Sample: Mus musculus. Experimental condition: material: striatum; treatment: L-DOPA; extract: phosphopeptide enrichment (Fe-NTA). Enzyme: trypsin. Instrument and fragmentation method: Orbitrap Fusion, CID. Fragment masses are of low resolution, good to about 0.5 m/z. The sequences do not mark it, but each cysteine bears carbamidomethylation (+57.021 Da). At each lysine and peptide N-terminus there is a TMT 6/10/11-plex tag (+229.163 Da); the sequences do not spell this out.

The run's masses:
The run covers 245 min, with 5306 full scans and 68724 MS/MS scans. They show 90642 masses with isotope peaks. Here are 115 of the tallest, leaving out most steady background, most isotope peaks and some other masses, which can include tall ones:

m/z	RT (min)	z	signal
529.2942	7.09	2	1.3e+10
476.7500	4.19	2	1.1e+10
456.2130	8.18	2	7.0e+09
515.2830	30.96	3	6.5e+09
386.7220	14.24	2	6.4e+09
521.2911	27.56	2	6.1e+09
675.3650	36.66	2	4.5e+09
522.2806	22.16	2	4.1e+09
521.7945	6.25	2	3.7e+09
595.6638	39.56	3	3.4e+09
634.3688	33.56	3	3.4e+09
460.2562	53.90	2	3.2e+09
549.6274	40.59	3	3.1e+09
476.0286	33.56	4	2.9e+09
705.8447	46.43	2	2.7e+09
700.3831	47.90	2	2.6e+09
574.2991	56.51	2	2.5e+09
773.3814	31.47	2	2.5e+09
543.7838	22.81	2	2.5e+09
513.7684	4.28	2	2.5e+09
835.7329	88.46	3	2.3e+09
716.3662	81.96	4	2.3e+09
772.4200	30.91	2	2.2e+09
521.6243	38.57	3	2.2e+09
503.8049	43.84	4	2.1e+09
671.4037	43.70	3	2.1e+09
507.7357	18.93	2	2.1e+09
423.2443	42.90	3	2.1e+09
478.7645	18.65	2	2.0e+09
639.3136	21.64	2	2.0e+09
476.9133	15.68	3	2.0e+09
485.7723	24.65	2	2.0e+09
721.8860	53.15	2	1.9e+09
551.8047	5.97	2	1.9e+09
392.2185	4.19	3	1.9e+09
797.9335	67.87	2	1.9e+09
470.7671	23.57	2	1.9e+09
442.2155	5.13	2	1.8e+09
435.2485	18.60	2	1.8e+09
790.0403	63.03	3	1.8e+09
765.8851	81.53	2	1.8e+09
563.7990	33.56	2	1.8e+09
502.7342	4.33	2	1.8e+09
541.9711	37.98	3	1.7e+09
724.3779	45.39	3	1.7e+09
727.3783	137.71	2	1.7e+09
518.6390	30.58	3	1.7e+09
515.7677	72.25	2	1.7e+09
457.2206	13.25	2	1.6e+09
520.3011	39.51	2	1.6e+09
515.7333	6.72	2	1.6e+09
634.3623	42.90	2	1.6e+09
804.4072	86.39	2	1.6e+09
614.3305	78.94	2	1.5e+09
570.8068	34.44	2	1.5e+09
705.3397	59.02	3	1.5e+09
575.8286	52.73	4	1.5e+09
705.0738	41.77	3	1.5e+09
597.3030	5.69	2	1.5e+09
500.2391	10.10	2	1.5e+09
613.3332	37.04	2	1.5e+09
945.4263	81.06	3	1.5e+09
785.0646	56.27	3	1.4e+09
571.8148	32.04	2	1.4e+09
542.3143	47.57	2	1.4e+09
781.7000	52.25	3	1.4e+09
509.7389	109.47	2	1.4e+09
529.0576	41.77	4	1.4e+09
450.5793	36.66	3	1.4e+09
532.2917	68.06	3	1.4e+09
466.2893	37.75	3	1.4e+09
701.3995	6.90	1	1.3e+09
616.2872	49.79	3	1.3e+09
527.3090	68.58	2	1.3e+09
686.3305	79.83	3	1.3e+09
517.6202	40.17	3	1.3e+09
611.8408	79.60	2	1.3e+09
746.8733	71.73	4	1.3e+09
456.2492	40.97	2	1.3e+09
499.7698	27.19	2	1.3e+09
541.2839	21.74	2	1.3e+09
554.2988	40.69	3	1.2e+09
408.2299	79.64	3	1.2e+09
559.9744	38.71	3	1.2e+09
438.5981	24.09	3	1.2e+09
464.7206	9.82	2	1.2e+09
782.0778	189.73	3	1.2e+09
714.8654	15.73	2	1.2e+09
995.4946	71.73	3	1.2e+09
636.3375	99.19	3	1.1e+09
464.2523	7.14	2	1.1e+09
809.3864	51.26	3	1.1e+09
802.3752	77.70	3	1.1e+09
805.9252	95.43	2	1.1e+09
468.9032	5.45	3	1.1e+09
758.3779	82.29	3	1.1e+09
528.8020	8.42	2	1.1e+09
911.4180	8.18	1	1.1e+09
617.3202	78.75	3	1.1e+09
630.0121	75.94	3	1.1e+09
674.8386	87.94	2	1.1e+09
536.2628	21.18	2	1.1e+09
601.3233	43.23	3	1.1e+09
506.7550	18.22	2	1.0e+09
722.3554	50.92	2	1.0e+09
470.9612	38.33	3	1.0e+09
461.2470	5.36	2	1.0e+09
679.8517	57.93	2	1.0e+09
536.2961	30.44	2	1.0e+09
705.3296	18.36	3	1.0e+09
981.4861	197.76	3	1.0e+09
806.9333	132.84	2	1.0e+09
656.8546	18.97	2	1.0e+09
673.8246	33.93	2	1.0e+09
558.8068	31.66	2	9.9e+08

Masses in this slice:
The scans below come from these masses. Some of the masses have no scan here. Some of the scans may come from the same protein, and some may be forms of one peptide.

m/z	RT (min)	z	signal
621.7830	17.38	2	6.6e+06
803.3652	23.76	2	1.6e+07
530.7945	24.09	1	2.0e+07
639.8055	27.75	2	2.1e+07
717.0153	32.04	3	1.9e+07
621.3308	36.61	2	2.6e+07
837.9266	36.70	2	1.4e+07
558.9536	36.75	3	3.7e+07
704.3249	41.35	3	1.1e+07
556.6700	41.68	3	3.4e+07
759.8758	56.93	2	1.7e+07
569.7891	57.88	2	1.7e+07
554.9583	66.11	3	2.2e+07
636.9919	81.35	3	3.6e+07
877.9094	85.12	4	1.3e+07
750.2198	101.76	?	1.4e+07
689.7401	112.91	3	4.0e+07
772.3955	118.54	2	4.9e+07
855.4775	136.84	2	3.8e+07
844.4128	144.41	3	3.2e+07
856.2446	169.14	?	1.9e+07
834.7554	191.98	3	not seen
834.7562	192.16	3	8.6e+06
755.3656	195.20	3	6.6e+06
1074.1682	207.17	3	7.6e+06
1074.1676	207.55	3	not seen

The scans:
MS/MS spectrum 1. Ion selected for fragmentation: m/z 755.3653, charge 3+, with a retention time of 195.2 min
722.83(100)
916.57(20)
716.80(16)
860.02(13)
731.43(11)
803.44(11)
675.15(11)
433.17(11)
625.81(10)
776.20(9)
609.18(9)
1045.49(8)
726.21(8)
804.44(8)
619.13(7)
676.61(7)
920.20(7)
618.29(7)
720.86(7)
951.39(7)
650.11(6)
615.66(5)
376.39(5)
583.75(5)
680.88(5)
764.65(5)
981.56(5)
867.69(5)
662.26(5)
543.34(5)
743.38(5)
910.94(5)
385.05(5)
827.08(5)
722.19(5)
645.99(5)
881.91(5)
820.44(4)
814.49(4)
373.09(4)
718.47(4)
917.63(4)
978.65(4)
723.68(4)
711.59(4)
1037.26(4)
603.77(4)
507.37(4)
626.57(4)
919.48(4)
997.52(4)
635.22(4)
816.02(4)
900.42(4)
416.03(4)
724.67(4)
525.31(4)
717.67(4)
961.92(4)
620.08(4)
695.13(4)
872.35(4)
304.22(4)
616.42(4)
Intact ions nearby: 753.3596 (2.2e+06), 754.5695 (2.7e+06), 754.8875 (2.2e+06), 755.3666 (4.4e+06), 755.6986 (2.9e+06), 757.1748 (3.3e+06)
Peptide: AACSPPSPS(ph)ALIQELEER (prob. 65%); else AACSPPS(ph)PSALIQELEER (prob. 30%)
Same sequence; the site is what is uncertain.
Interpreted peaks (best match): 304.22 is y2, 433.17 is y3, 609.18 is b10-H2O 2+, 625.81 is b11-H3PO4 2+ or y10-NH3 2+, 675.15 is y5 or b11 2+, 722.83 is precursor-H3PO4 3+, 731.43 is b12 2+, 803.44 is y6, 860.02 is b14 2+, 900.42 is b7, 916.57 is y7 or b15 2+, 997.52 is b8

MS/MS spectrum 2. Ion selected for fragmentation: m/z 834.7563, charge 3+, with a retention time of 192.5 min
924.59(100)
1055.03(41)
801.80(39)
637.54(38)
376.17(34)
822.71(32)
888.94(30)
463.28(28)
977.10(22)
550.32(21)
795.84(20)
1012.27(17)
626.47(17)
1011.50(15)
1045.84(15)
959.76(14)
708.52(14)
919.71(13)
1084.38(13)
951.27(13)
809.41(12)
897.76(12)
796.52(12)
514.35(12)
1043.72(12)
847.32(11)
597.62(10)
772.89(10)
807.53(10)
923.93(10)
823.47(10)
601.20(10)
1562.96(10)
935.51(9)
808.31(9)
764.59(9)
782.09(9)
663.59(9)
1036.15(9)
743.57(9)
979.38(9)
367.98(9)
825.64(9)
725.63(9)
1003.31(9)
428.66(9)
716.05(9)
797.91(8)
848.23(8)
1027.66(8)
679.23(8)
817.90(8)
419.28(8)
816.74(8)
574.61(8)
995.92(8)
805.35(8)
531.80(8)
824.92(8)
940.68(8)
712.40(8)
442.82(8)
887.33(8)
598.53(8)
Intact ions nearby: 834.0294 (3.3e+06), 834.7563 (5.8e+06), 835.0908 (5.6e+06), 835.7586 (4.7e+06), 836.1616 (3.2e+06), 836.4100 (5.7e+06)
Peptide: SPPSGS(ph)QSLLEGIMTASSSK (prob. 30%); else SPPSGSQS(ph)LLEGIMTASSSK (prob. 25%); else SPPS(ph)GSQSLLEGIMTASSSK (prob. 20%); else S(ph)PPSGSQSLLEGIMTASSSK (prob. 20%)
Same sequence; the site is what is uncertain.
Interpreted peaks (best match): 376.17 is y1, 463.28 is y2, 550.32 is y3, 637.54 is y4, 708.52 is y5, 725.63 is b12 2+, 772.89 is b13-H2O 2+, 782.09 is b13 2+, 801.80 is precursor-H3PO4 3+, 805.35 is b6-NH3, 809.41 is y6, 847.32 is b14 2+, 888.94 is b15-H2O 2+, 924.59 is y15 2+, 940.68 is y7, 977.10 is b17 2+, 995.92 is y18-H3PO4 2+, 1011.50 is b18-H2O 2+, 1036.15 is y18-H2O 2+, 1055.03 is b19-H2O 2+

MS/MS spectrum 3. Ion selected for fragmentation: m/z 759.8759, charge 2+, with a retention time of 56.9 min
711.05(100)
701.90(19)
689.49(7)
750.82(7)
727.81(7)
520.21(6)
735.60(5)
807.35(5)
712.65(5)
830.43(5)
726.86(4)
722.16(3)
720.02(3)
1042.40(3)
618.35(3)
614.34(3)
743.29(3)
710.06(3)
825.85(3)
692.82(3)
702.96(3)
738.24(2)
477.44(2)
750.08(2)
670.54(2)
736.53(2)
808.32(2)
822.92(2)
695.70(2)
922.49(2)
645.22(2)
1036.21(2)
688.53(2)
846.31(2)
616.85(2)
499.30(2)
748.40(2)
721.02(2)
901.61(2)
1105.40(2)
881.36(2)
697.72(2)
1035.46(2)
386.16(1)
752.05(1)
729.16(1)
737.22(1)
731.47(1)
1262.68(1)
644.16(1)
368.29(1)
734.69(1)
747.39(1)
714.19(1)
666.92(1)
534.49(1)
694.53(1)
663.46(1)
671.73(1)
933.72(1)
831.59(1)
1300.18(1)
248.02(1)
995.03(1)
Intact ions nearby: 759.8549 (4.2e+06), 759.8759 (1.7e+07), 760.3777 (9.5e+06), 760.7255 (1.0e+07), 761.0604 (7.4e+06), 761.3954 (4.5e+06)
Peptide: S(ph)SLDGSESAK (prob. 55%); else SS(ph)LDGSESAK (prob. 40%)
Same sequence; the site is what is uncertain.
Interpreted peaks (best match): 614.34 is b4-H3PO4, 711.05 is precursor-H3PO4 2+, 712.65 is b4, 807.35 is y6, 808.32 is y6 iso1

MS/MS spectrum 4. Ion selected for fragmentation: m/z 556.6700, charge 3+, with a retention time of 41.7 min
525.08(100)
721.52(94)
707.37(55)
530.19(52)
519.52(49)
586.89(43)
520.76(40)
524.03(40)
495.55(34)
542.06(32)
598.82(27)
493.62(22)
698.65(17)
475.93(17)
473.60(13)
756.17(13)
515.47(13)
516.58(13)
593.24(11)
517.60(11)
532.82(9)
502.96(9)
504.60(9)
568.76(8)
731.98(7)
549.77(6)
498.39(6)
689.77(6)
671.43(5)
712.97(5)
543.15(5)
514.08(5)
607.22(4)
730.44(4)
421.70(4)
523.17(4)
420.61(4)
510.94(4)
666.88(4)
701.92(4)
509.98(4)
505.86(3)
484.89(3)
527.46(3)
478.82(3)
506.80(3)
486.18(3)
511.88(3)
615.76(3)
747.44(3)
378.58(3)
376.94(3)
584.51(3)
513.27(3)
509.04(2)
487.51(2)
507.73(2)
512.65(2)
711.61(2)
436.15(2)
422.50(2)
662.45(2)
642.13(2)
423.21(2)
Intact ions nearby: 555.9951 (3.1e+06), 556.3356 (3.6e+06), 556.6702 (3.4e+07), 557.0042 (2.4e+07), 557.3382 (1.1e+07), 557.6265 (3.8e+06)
Peptide: unidentified

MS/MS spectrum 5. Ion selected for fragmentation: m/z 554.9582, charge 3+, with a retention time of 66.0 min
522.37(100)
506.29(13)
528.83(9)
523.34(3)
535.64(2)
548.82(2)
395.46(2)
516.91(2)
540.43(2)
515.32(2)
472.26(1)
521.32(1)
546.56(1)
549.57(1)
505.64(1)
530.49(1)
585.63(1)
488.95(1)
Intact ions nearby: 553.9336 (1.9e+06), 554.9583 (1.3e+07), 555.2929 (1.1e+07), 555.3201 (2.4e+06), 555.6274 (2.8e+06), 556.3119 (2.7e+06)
Peptide: unknown

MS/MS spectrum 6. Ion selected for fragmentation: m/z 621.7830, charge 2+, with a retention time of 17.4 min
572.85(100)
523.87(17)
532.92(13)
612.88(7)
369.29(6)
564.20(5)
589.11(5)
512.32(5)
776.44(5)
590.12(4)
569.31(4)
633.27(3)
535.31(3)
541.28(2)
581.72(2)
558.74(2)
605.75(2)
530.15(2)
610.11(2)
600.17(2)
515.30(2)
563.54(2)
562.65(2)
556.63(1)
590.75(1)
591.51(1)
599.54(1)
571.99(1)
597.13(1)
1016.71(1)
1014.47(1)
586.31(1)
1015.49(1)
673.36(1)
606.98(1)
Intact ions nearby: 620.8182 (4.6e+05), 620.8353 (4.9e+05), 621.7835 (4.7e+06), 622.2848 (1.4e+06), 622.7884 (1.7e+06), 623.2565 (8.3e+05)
Peptide: RGS(ph)PS(ph)PPR (prob. 90%)
Interpreted peaks: 369.29 is y3, 512.32 is b3-H3PO4, 535.31 is y5-H3PO4, 572.85 is precursor-H3PO4 2+, 612.88 is precursor-H2O 2+, 633.27 is y5, 776.44 is b5-H3PO4

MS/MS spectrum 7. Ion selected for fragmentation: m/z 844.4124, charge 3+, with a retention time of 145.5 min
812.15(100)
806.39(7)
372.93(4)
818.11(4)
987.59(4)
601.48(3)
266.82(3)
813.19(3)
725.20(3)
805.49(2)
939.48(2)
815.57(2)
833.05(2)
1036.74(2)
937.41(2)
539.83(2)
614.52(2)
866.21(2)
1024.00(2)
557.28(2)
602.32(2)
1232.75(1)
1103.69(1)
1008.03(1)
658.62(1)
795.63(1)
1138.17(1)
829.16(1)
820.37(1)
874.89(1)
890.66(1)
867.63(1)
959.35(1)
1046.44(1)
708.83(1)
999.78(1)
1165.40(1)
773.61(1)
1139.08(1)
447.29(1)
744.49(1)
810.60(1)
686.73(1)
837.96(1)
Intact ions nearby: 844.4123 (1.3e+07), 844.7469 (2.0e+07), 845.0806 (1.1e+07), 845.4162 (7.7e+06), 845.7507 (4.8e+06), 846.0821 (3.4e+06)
Peptide: no peptide assigned

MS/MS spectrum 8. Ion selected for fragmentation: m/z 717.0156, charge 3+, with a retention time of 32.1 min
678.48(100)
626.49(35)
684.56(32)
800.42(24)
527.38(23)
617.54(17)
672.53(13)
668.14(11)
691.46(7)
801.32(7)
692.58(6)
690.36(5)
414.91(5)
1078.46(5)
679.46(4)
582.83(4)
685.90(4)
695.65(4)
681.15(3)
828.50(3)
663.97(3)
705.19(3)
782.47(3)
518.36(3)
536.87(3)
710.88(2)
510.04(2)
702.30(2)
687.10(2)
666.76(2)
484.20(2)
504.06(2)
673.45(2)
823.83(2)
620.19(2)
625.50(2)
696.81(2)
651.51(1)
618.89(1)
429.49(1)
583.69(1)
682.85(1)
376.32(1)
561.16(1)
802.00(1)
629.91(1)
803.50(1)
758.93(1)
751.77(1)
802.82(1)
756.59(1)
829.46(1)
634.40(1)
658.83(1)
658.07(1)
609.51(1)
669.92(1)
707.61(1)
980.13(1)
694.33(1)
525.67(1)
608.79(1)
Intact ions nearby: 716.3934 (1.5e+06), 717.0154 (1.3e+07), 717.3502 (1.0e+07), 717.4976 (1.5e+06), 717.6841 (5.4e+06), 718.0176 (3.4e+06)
Peptide: GAAGGSST(ph)PTPQHGEEK (prob. 65%); else GAAGGSS(ph)TPTPQHGEEK (prob. 15%); else GAAGGSSTPT(ph)PQHGEEK (prob. 10%); else GAAGGS(ph)STPTPQHGEEK (prob. 5%)
Same sequence; the site is what is uncertain.
Interpreted peaks (best match): 414.91 is y5 2+, 527.38 is y7 2+, 617.54 is y9-H2O 2+, 626.49 is y9 2+, 668.14 is y10-H3PO4 2+, 681.15 is b13-H3PO4 2+, 684.56 is precursor-H3PO4 3+, 691.46 is y4, 800.42 is b8-H3PO4, 801.32 is b8-H3PO4 iso1, 828.50 is y5, 829.46 is y5 iso1, 1078.46 is b10-H2O

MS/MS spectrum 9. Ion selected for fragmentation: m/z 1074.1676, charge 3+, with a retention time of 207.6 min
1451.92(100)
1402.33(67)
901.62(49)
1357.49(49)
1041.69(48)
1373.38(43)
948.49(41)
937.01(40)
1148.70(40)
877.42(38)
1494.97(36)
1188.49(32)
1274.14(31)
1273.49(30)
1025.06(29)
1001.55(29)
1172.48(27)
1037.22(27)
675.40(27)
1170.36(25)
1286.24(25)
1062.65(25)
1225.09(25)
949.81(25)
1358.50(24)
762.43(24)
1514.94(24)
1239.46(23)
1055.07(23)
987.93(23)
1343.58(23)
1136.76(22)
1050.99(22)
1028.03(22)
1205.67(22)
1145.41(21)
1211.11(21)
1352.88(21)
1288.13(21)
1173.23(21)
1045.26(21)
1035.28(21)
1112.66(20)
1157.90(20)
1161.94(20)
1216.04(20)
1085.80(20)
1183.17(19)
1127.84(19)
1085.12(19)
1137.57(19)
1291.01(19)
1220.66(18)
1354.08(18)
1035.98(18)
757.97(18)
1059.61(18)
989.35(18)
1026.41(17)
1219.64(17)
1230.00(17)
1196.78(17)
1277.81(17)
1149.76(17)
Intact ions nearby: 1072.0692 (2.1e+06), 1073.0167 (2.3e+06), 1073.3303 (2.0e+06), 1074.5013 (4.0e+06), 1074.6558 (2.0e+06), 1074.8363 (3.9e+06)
Peptide: LDSPPPS(ph)PITEASEAAEAAEADSWAVSGR (prob. 45%); else LDS(ph)PPPSPITEASEAAEAAEADSWAVSGR (prob. 35%)
Same sequence; the site is what is uncertain.
Interpreted peaks (best match): 675.40 is y6, 762.43 is y7, 877.42 is y8, 901.62 is b15 2+, 937.01 is b16 2+, 948.49 is y9, 987.93 is b18-H3PO4 2+, 1001.55 is b17 2+, 1037.22 is b18 2+, 1041.69 is precursor-H3PO4 3+, 1059.61 is y10-H2O, 1148.70 is y11, 1149.76 is y11 iso1, 1172.48 is b21 2+, 1219.64 is y12, 1230.00 is b22 2+, 1273.49 is b23 2+, 1402.33 is b25 2+, 1451.92 is b26 2+, 1494.97 is b27 2+, 1514.94 is b12 or b28-H2O 2+

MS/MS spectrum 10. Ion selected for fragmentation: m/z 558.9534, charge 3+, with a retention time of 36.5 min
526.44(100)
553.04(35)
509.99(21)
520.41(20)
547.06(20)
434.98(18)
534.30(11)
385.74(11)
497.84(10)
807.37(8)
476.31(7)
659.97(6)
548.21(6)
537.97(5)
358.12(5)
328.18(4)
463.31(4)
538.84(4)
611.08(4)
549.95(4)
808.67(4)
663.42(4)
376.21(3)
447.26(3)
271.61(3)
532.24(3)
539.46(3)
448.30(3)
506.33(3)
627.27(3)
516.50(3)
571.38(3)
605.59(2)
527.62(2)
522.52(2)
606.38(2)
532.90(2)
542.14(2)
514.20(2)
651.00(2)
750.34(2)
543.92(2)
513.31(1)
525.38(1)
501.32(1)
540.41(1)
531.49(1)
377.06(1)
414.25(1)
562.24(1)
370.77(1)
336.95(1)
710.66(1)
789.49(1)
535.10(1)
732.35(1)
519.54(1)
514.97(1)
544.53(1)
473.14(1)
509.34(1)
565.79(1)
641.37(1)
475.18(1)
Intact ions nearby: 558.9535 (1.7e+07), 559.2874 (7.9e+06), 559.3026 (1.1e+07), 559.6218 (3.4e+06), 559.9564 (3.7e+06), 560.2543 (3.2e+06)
Peptide: RSS(ph)LDGSESAK (prob. 65%); else RS(ph)SLDGSESAK (prob. 30%)
Same sequence; the site is what is uncertain.
Interpreted peaks (best match): 271.61 is b3-H3PO4 2+, 328.18 is b4-H3PO4 2+, 376.21 is y1, 385.74 is b5-H3PO4 2+, 434.98 is b5 2+, 447.26 is y2, 463.31 is b6 2+, 497.84 is b7-H2O 2+, 526.44 is precursor-H3PO4 3+, 534.30 is y3, 553.04 is precursor-H2O 3+, 571.38 is b8 2+, 663.42 is y4, 807.37 is y6

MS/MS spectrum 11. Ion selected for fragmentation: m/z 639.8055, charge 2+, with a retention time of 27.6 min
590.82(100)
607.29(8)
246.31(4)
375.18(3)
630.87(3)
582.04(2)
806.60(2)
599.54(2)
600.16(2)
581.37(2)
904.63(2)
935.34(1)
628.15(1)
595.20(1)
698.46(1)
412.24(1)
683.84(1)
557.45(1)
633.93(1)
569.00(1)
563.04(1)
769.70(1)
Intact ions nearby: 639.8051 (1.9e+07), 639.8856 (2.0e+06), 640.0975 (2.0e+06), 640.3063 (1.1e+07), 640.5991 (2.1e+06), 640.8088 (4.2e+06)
Peptide: S(ph)LAHADEAR (prob. 99%)
Interpreted peaks: 246.31 is y2, 375.18 is y3, 590.82 is precursor-H3PO4 2+, 630.87 is precursor-H2O 2+, 806.60 is b6-H3PO4

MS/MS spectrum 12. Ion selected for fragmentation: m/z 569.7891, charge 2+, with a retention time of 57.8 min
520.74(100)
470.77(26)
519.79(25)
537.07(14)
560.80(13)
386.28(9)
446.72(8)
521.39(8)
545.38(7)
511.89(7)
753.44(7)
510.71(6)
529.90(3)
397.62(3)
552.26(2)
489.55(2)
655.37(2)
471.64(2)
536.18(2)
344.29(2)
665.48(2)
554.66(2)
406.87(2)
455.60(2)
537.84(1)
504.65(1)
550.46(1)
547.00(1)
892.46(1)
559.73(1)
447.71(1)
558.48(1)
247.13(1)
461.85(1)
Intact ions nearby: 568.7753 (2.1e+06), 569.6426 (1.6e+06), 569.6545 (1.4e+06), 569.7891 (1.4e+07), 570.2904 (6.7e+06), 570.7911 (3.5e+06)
Peptide: no confident match

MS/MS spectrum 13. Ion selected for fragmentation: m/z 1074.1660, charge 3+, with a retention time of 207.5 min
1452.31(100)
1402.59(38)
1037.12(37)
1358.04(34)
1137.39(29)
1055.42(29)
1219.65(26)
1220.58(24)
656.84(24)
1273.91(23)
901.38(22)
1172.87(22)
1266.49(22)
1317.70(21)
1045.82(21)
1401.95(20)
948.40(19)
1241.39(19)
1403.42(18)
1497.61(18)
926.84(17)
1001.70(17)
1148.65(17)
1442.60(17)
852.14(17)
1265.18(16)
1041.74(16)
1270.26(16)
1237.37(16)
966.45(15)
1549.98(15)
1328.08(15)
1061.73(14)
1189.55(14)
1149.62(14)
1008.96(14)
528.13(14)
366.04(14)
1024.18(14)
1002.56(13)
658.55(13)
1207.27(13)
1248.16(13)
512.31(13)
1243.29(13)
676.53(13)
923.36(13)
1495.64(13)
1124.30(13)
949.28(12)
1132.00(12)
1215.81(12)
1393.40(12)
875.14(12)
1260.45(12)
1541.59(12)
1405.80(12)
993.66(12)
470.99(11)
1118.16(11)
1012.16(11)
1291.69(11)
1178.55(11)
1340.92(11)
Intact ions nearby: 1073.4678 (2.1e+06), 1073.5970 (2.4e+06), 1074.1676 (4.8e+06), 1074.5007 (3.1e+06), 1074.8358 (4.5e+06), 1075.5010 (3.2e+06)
Peptide: LDSPPPSPITEAS(ph)EAAEAAEADSWAVSGR (prob. 25%); else LDSPPPSPIT(ph)EASEAAEAAEADSWAVSGR (prob. 15%); else LDSPPPS(ph)PITEASEAAEAAEADSWAVSGR (prob. 10%); else LDS(ph)PPPSPITEASEAAEAAEADSWAVSGR (prob. 5%)
Same sequence; the site is what is uncertain.
Interpreted peaks (best match): 901.38 is b15 2+, 948.40 is y9, 949.28 is y9 iso1, 1001.70 is b17 2+, 1037.12 is b18 2+, 1041.74 is precursor-H3PO4 3+, 1137.39 is b20 2+, 1148.65 is y11, 1172.87 is b21 2+, 1219.65 is y12, 1220.58 is y12 iso1, 1241.39 is y25-H3PO4 2+ or y24 2+, 1273.91 is b23 2+, 1317.70 is b24-H3PO4 2+, 1358.04 is b24-H2O 2+, 1393.40 is b25-H2O 2+, 1402.59 is b25 2+ or b26-H3PO4 2+, 1495.64 is b27 2+

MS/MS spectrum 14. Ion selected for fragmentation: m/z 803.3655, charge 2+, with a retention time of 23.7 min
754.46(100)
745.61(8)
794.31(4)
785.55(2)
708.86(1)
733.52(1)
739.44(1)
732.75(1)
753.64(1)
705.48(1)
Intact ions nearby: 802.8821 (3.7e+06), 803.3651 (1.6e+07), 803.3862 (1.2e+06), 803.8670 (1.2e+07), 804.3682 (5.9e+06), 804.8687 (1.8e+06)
Peptide: RCSLTGS(ph)EGSSR (prob. 15%); else RCSLTGSEGS(ph)SR (prob. 15%); else RCSLTGSEGSS(ph)R (prob. 10%); else RCS(ph)LTGSEGSSR (prob. 10%)
Same sequence; the site is what is uncertain.
Interpreted peaks (best match): 754.46 is precursor-H3PO4 2+, 794.31 is precursor-H2O 2+

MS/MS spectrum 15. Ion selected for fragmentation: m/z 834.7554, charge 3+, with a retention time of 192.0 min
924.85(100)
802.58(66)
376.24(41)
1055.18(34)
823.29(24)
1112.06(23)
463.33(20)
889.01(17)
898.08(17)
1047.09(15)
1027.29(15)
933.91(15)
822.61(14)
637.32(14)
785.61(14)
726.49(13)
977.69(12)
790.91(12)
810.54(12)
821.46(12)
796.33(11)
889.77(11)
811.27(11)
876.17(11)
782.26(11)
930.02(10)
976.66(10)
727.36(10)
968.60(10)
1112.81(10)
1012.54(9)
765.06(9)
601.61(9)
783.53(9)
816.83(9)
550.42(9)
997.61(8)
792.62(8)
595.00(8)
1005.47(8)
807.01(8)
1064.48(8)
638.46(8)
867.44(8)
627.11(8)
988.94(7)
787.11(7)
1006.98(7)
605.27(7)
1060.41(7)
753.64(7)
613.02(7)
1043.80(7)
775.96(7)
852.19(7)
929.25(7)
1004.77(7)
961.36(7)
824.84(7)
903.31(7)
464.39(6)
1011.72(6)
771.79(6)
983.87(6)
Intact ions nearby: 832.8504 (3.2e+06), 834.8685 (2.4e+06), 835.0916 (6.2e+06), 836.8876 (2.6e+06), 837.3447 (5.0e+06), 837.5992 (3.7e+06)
Peptide: SPPSGSQSLLEGIMT(ph)ASSSK (prob. 25%); else SPPSGSQS(ph)LLEGIMTASSSK (prob. 15%); else SPPS(ph)GSQSLLEGIMTASSSK (prob. 15%); else SPPSGS(ph)QSLLEGIMTASSSK (prob. 15%)
Same sequence; the site is what is uncertain.
Interpreted peaks (best match): 376.24 is y1, 463.33 is y2, 464.39 is y2 iso1, 550.42 is y3, 637.32 is y4, 638.46 is y4 iso1, 802.58 is precursor-H3PO4 3+, 816.83 is y13 2+, 898.08 is b15 2+, 924.85 is y15 2+, 933.91 is b16 2+, 1055.18 is b19-H2O 2+

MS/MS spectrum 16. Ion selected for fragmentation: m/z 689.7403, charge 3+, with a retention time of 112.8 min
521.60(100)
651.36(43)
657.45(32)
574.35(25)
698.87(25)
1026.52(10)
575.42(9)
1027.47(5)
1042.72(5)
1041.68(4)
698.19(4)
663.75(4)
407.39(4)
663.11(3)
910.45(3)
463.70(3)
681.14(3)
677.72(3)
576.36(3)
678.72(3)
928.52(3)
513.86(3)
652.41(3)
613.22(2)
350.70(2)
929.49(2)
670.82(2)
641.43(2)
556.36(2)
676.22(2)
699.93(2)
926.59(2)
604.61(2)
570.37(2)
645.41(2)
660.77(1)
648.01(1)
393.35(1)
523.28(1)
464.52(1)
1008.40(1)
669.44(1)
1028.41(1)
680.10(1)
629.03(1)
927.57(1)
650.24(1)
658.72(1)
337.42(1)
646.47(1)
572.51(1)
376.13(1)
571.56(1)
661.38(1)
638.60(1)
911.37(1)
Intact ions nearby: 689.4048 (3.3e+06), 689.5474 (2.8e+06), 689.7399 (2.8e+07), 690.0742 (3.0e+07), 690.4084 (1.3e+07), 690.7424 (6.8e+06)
Peptide: KLLLDPSST(ph)PTK (prob. 60%); else KLLLDPSS(ph)TPTK (prob. 25%); else KLLLDPS(ph)STPTK (prob. 10%)
Same sequence; the site is what is uncertain.
Interpreted peaks (best match): 350.70 is b2 2+, 407.39 is b3 2+, 513.86 is y7 2+, 521.60 is b5 2+, 556.36 is y3-H2O, 574.35 is y3, 575.42 is y3 iso1, 657.45 is precursor-H3PO4 3+, 698.87 is b9-H3PO4 2+, 928.52 is y7-H3PO4, 1026.52 is y7, 1027.47 is y7 iso1, 1041.68 is b5

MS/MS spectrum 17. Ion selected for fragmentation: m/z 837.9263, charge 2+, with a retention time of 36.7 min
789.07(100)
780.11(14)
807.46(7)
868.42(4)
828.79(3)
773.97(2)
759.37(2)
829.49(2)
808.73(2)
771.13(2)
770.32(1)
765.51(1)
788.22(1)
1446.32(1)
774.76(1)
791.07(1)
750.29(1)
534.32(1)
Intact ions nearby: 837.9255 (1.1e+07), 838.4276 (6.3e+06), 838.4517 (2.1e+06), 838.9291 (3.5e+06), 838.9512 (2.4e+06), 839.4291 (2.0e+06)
Peptide: RSS(ph)LDGSESAK (prob. 45%); else RS(ph)SLDGSESAK (prob. 45%)
Same sequence; the site is what is uncertain.
Interpreted peaks (best match): 534.32 is y3, 770.32 is b5-H3PO4, 789.07 is precursor-H3PO4 2+, 807.46 is y6, 828.79 is precursor-H2O 2+, 868.42 is b5

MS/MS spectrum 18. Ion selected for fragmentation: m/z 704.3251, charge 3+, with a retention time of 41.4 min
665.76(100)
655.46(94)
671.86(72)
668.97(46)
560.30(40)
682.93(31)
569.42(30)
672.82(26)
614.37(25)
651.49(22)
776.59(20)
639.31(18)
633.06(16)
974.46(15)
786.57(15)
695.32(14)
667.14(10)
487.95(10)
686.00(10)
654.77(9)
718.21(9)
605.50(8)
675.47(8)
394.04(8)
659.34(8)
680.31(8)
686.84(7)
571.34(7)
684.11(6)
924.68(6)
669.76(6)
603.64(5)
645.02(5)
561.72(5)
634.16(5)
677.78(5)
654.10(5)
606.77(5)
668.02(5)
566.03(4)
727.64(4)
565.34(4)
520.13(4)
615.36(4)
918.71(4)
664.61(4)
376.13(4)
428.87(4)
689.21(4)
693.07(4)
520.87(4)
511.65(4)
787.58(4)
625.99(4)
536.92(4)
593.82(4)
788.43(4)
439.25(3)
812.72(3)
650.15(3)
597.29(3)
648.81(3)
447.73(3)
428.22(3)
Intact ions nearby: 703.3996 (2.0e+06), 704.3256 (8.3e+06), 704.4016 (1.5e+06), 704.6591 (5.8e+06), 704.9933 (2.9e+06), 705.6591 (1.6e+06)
Peptide: QSHS(ph)PQPSS(ph)PEPSK (prob. 70%); else QSHS(ph)PQPS(ph)SPEPSK (prob. 15%); else QS(ph)HSPQPSS(ph)PEPSK (prob. 10%)
Same sequence; the site is what is uncertain.
Interpreted peaks (best match): 394.04 is y5 2+, 560.30 is y3, 569.42 is y8 2+, 614.37 is b9-H3PO4 2+, 633.06 is y10-H3PO4 2+ or y9 2+, 651.49 is b4-H3PO4, 671.86 is precursor-H3PO4 3+, 776.59 is b11 2+, 786.57 is y5, 787.58 is y5 iso1, 974.46 is b6

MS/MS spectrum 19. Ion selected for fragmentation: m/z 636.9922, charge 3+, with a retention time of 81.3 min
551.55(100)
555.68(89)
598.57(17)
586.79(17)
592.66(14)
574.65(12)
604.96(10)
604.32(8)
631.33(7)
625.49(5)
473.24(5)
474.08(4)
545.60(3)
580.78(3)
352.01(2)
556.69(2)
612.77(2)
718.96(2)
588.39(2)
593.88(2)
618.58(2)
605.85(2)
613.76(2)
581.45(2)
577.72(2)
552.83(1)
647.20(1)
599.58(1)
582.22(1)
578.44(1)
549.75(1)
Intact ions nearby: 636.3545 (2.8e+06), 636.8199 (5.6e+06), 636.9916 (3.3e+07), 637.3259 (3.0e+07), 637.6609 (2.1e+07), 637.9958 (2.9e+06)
Peptide: unassigned

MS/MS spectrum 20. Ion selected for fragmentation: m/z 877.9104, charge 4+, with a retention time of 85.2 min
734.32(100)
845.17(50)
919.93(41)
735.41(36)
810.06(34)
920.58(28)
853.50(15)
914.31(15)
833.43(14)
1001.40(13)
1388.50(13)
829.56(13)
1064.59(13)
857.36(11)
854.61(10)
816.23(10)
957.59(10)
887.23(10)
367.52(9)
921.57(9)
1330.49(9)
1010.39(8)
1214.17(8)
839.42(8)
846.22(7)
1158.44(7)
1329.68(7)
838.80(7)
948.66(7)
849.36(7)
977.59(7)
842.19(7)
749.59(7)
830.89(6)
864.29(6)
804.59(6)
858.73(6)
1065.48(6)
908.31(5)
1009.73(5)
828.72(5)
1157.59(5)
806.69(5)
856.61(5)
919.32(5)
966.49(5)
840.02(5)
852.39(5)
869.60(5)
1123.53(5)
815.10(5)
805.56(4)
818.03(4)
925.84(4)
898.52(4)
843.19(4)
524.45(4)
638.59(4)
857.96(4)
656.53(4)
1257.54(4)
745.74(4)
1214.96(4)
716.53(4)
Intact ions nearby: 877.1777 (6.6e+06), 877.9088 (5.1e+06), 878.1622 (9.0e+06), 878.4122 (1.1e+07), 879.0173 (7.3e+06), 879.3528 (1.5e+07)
Peptide: EDKS(ph)PSEESTTTTSPESISGSVPSSGSSGR (prob. 35%); else EDKSPSEESTTTTS(ph)PESISGSVPSSGSSGR (prob. 15%); else EDKSPS(ph)EESTTTTSPESISGSVPSSGSSGR (prob. 10%); else EDKSPSEES(ph)TTTTSPESISGSVPSSGSSGR (prob. 10%)
Same sequence; the site is what is uncertain.
Interpreted peaks (best match): 656.53 is b7 2+, 734.32 is y8, 735.41 is y8 iso1, 833.43 is y9, 853.50 is precursor-H3PO4 4+, 920.58 is y10, 921.57 is y10 iso1, 957.59 is b13-H2O 2+, 966.49 is b13 2+, 977.59 is y11, 1009.73 is b15-H3PO4 2+, 1010.39 is b14 2+, 1064.59 is y12, 1065.48 is y12 iso1, 1330.49 is y27-H2O 2+ or b21-NH3 2+, 1388.50 is b22 2+

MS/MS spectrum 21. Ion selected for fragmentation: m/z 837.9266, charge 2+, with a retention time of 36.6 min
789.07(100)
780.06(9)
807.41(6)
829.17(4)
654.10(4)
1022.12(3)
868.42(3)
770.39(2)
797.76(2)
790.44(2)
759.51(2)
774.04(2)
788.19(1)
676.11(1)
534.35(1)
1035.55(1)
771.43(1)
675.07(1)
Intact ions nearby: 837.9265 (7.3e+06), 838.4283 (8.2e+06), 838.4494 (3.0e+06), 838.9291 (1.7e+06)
Peptide: RSS(ph)LDGSESAK (prob. 50%); else RS(ph)SLDGSESAK (prob. 40%)
Same sequence; the site is what is uncertain.
Interpreted peaks (best match): 770.39 is b5-H3PO4, 771.43 is b5-H3PO4 iso1, 789.07 is precursor-H3PO4 2+, 807.41 is y6, 829.17 is precursor-H2O 2+, 868.42 is b5

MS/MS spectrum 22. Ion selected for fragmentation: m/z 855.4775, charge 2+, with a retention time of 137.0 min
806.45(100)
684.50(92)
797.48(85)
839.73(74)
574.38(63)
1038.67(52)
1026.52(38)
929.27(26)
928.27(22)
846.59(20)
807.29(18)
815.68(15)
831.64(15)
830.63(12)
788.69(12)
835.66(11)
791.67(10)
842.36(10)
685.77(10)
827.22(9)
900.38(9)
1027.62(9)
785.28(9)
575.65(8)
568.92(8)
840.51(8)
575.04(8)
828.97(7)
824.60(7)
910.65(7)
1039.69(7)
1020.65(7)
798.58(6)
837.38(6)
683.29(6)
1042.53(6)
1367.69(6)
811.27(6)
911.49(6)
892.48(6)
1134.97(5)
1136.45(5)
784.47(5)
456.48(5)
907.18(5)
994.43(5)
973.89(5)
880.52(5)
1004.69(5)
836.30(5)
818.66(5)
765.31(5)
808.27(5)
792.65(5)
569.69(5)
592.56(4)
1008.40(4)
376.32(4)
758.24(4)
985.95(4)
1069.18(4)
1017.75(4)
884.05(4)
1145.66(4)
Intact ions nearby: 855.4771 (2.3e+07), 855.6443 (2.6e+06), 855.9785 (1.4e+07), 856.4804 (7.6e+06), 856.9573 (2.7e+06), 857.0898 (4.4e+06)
Peptide: LLLDPSST(ph)PTK (prob. 75%); else LLLDPSS(ph)TPTK (prob. 20%)
Same sequence; the site is what is uncertain.
Interpreted peaks (best match): 376.32 is y1, 574.38 is y3, 684.50 is b4, 806.45 is precursor-H3PO4 2+, 831.64 is y6-H3PO4, 842.36 is y5, 846.59 is precursor-H2O 2+, 928.27 is y7-H3PO4, 929.27 is y6, 1008.40 is y7-H2O, 1026.52 is y7, 1027.62 is y7 iso1, 1038.67 is b8-H3PO4, 1039.69 is b8-H3PO4 iso1, 1136.45 is b8, 1367.69 is y10

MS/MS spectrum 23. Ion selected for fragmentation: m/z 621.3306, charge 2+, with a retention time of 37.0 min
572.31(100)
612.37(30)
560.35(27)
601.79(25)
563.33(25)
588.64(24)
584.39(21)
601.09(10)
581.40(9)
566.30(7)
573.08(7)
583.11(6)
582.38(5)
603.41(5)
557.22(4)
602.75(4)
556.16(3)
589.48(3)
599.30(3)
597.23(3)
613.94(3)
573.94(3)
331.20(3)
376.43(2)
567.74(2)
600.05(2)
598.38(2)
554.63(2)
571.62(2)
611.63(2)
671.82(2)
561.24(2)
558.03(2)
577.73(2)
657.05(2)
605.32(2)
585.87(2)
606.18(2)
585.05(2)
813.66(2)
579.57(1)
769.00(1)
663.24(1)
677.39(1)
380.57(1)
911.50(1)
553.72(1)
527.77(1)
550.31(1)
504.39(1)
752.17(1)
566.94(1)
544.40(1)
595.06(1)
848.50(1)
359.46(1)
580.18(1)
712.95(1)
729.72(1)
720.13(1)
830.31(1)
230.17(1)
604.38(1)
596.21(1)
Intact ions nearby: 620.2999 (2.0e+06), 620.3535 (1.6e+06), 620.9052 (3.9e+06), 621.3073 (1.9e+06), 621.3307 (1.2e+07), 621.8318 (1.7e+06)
Peptide: no confident match

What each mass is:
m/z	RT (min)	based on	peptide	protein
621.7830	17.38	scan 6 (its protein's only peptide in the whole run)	RGS(ph)PS(ph)PPR	Znf318 (rests on one peptide)
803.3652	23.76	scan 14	RCSLTGS(ph)EGSSR (only a guess)	Gpr162, if the peptide is right
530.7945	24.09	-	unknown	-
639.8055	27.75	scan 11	S(ph)LAHADEAR	Myo18a
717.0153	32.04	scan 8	GAAGGSST(ph)PTPQHGEEK (site uncertain)	Lzts3
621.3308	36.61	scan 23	unknown	-
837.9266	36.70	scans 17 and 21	RSS(ph)LDGSESAK (site uncertain)	Gpr162
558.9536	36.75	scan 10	RSS(ph)LDGSESAK (site uncertain)	Gpr162
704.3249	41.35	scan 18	QSHS(ph)PQPSS(ph)PEPSK (site uncertain)	Jph1
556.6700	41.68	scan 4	unknown	-
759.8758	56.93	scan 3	S(ph)SLDGSESAK (site uncertain)	Gpr162
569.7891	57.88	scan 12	unknown	-
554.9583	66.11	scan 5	unknown	-
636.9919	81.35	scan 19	unknown	-
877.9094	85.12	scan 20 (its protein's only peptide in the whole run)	EDKS(ph)PSEESTTTTSPESISGSVPSSGSSGR (only a guess)	Rad23a, if the peptide is right (rests on one peptide)
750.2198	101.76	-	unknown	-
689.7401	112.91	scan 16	KLLLDPSST(ph)PTK (site uncertain)	Lamtor1
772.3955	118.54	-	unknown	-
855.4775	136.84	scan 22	LLLDPSST(ph)PTK (site uncertain)	Lamtor1
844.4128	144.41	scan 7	unknown	-
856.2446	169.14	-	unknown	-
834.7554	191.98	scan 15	SPPSGSQSLLEGIMT(ph)ASSSK (only a guess)	Tnks1bp1, if the peptide is right
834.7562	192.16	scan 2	SPPSGS(ph)QSLLEGIMTASSSK (site uncertain)	Tnks1bp1
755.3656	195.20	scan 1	AACSPPSPS(ph)ALIQELEER (site uncertain)	Lzts3
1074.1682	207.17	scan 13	LDSPPPSPITEAS(ph)EAAEAAEADSWAVSGR (only a guess)	Tnks1bp1, if the peptide is right
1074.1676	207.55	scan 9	LDSPPPS(ph)PITEASEAAEAAEADSWAVSGR (only a guess)	Tnks1bp1, if the peptide is right

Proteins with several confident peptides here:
- Scans 1 and 8: 2 peptides of Leucine zipper putative tumor suppressor 3 (Lzts3, A2AHG0). These scans cover residues 337-354 and 668-684 of its 700 residues.
- Scans 3, 10, 17 and 21: 2 peptides of Probable G-protein coupled receptor 162 (Gpr162, Q3UN16). These scans cover residues 254-264 of its 588 residues. Scan 14 may belong here too.
- Scans 16 and 22: 2 peptides of Ragulator complex protein LAMTOR1 (Lamtor1, Q9CQ22). These scans cover residues 20-31 of its 161 residues.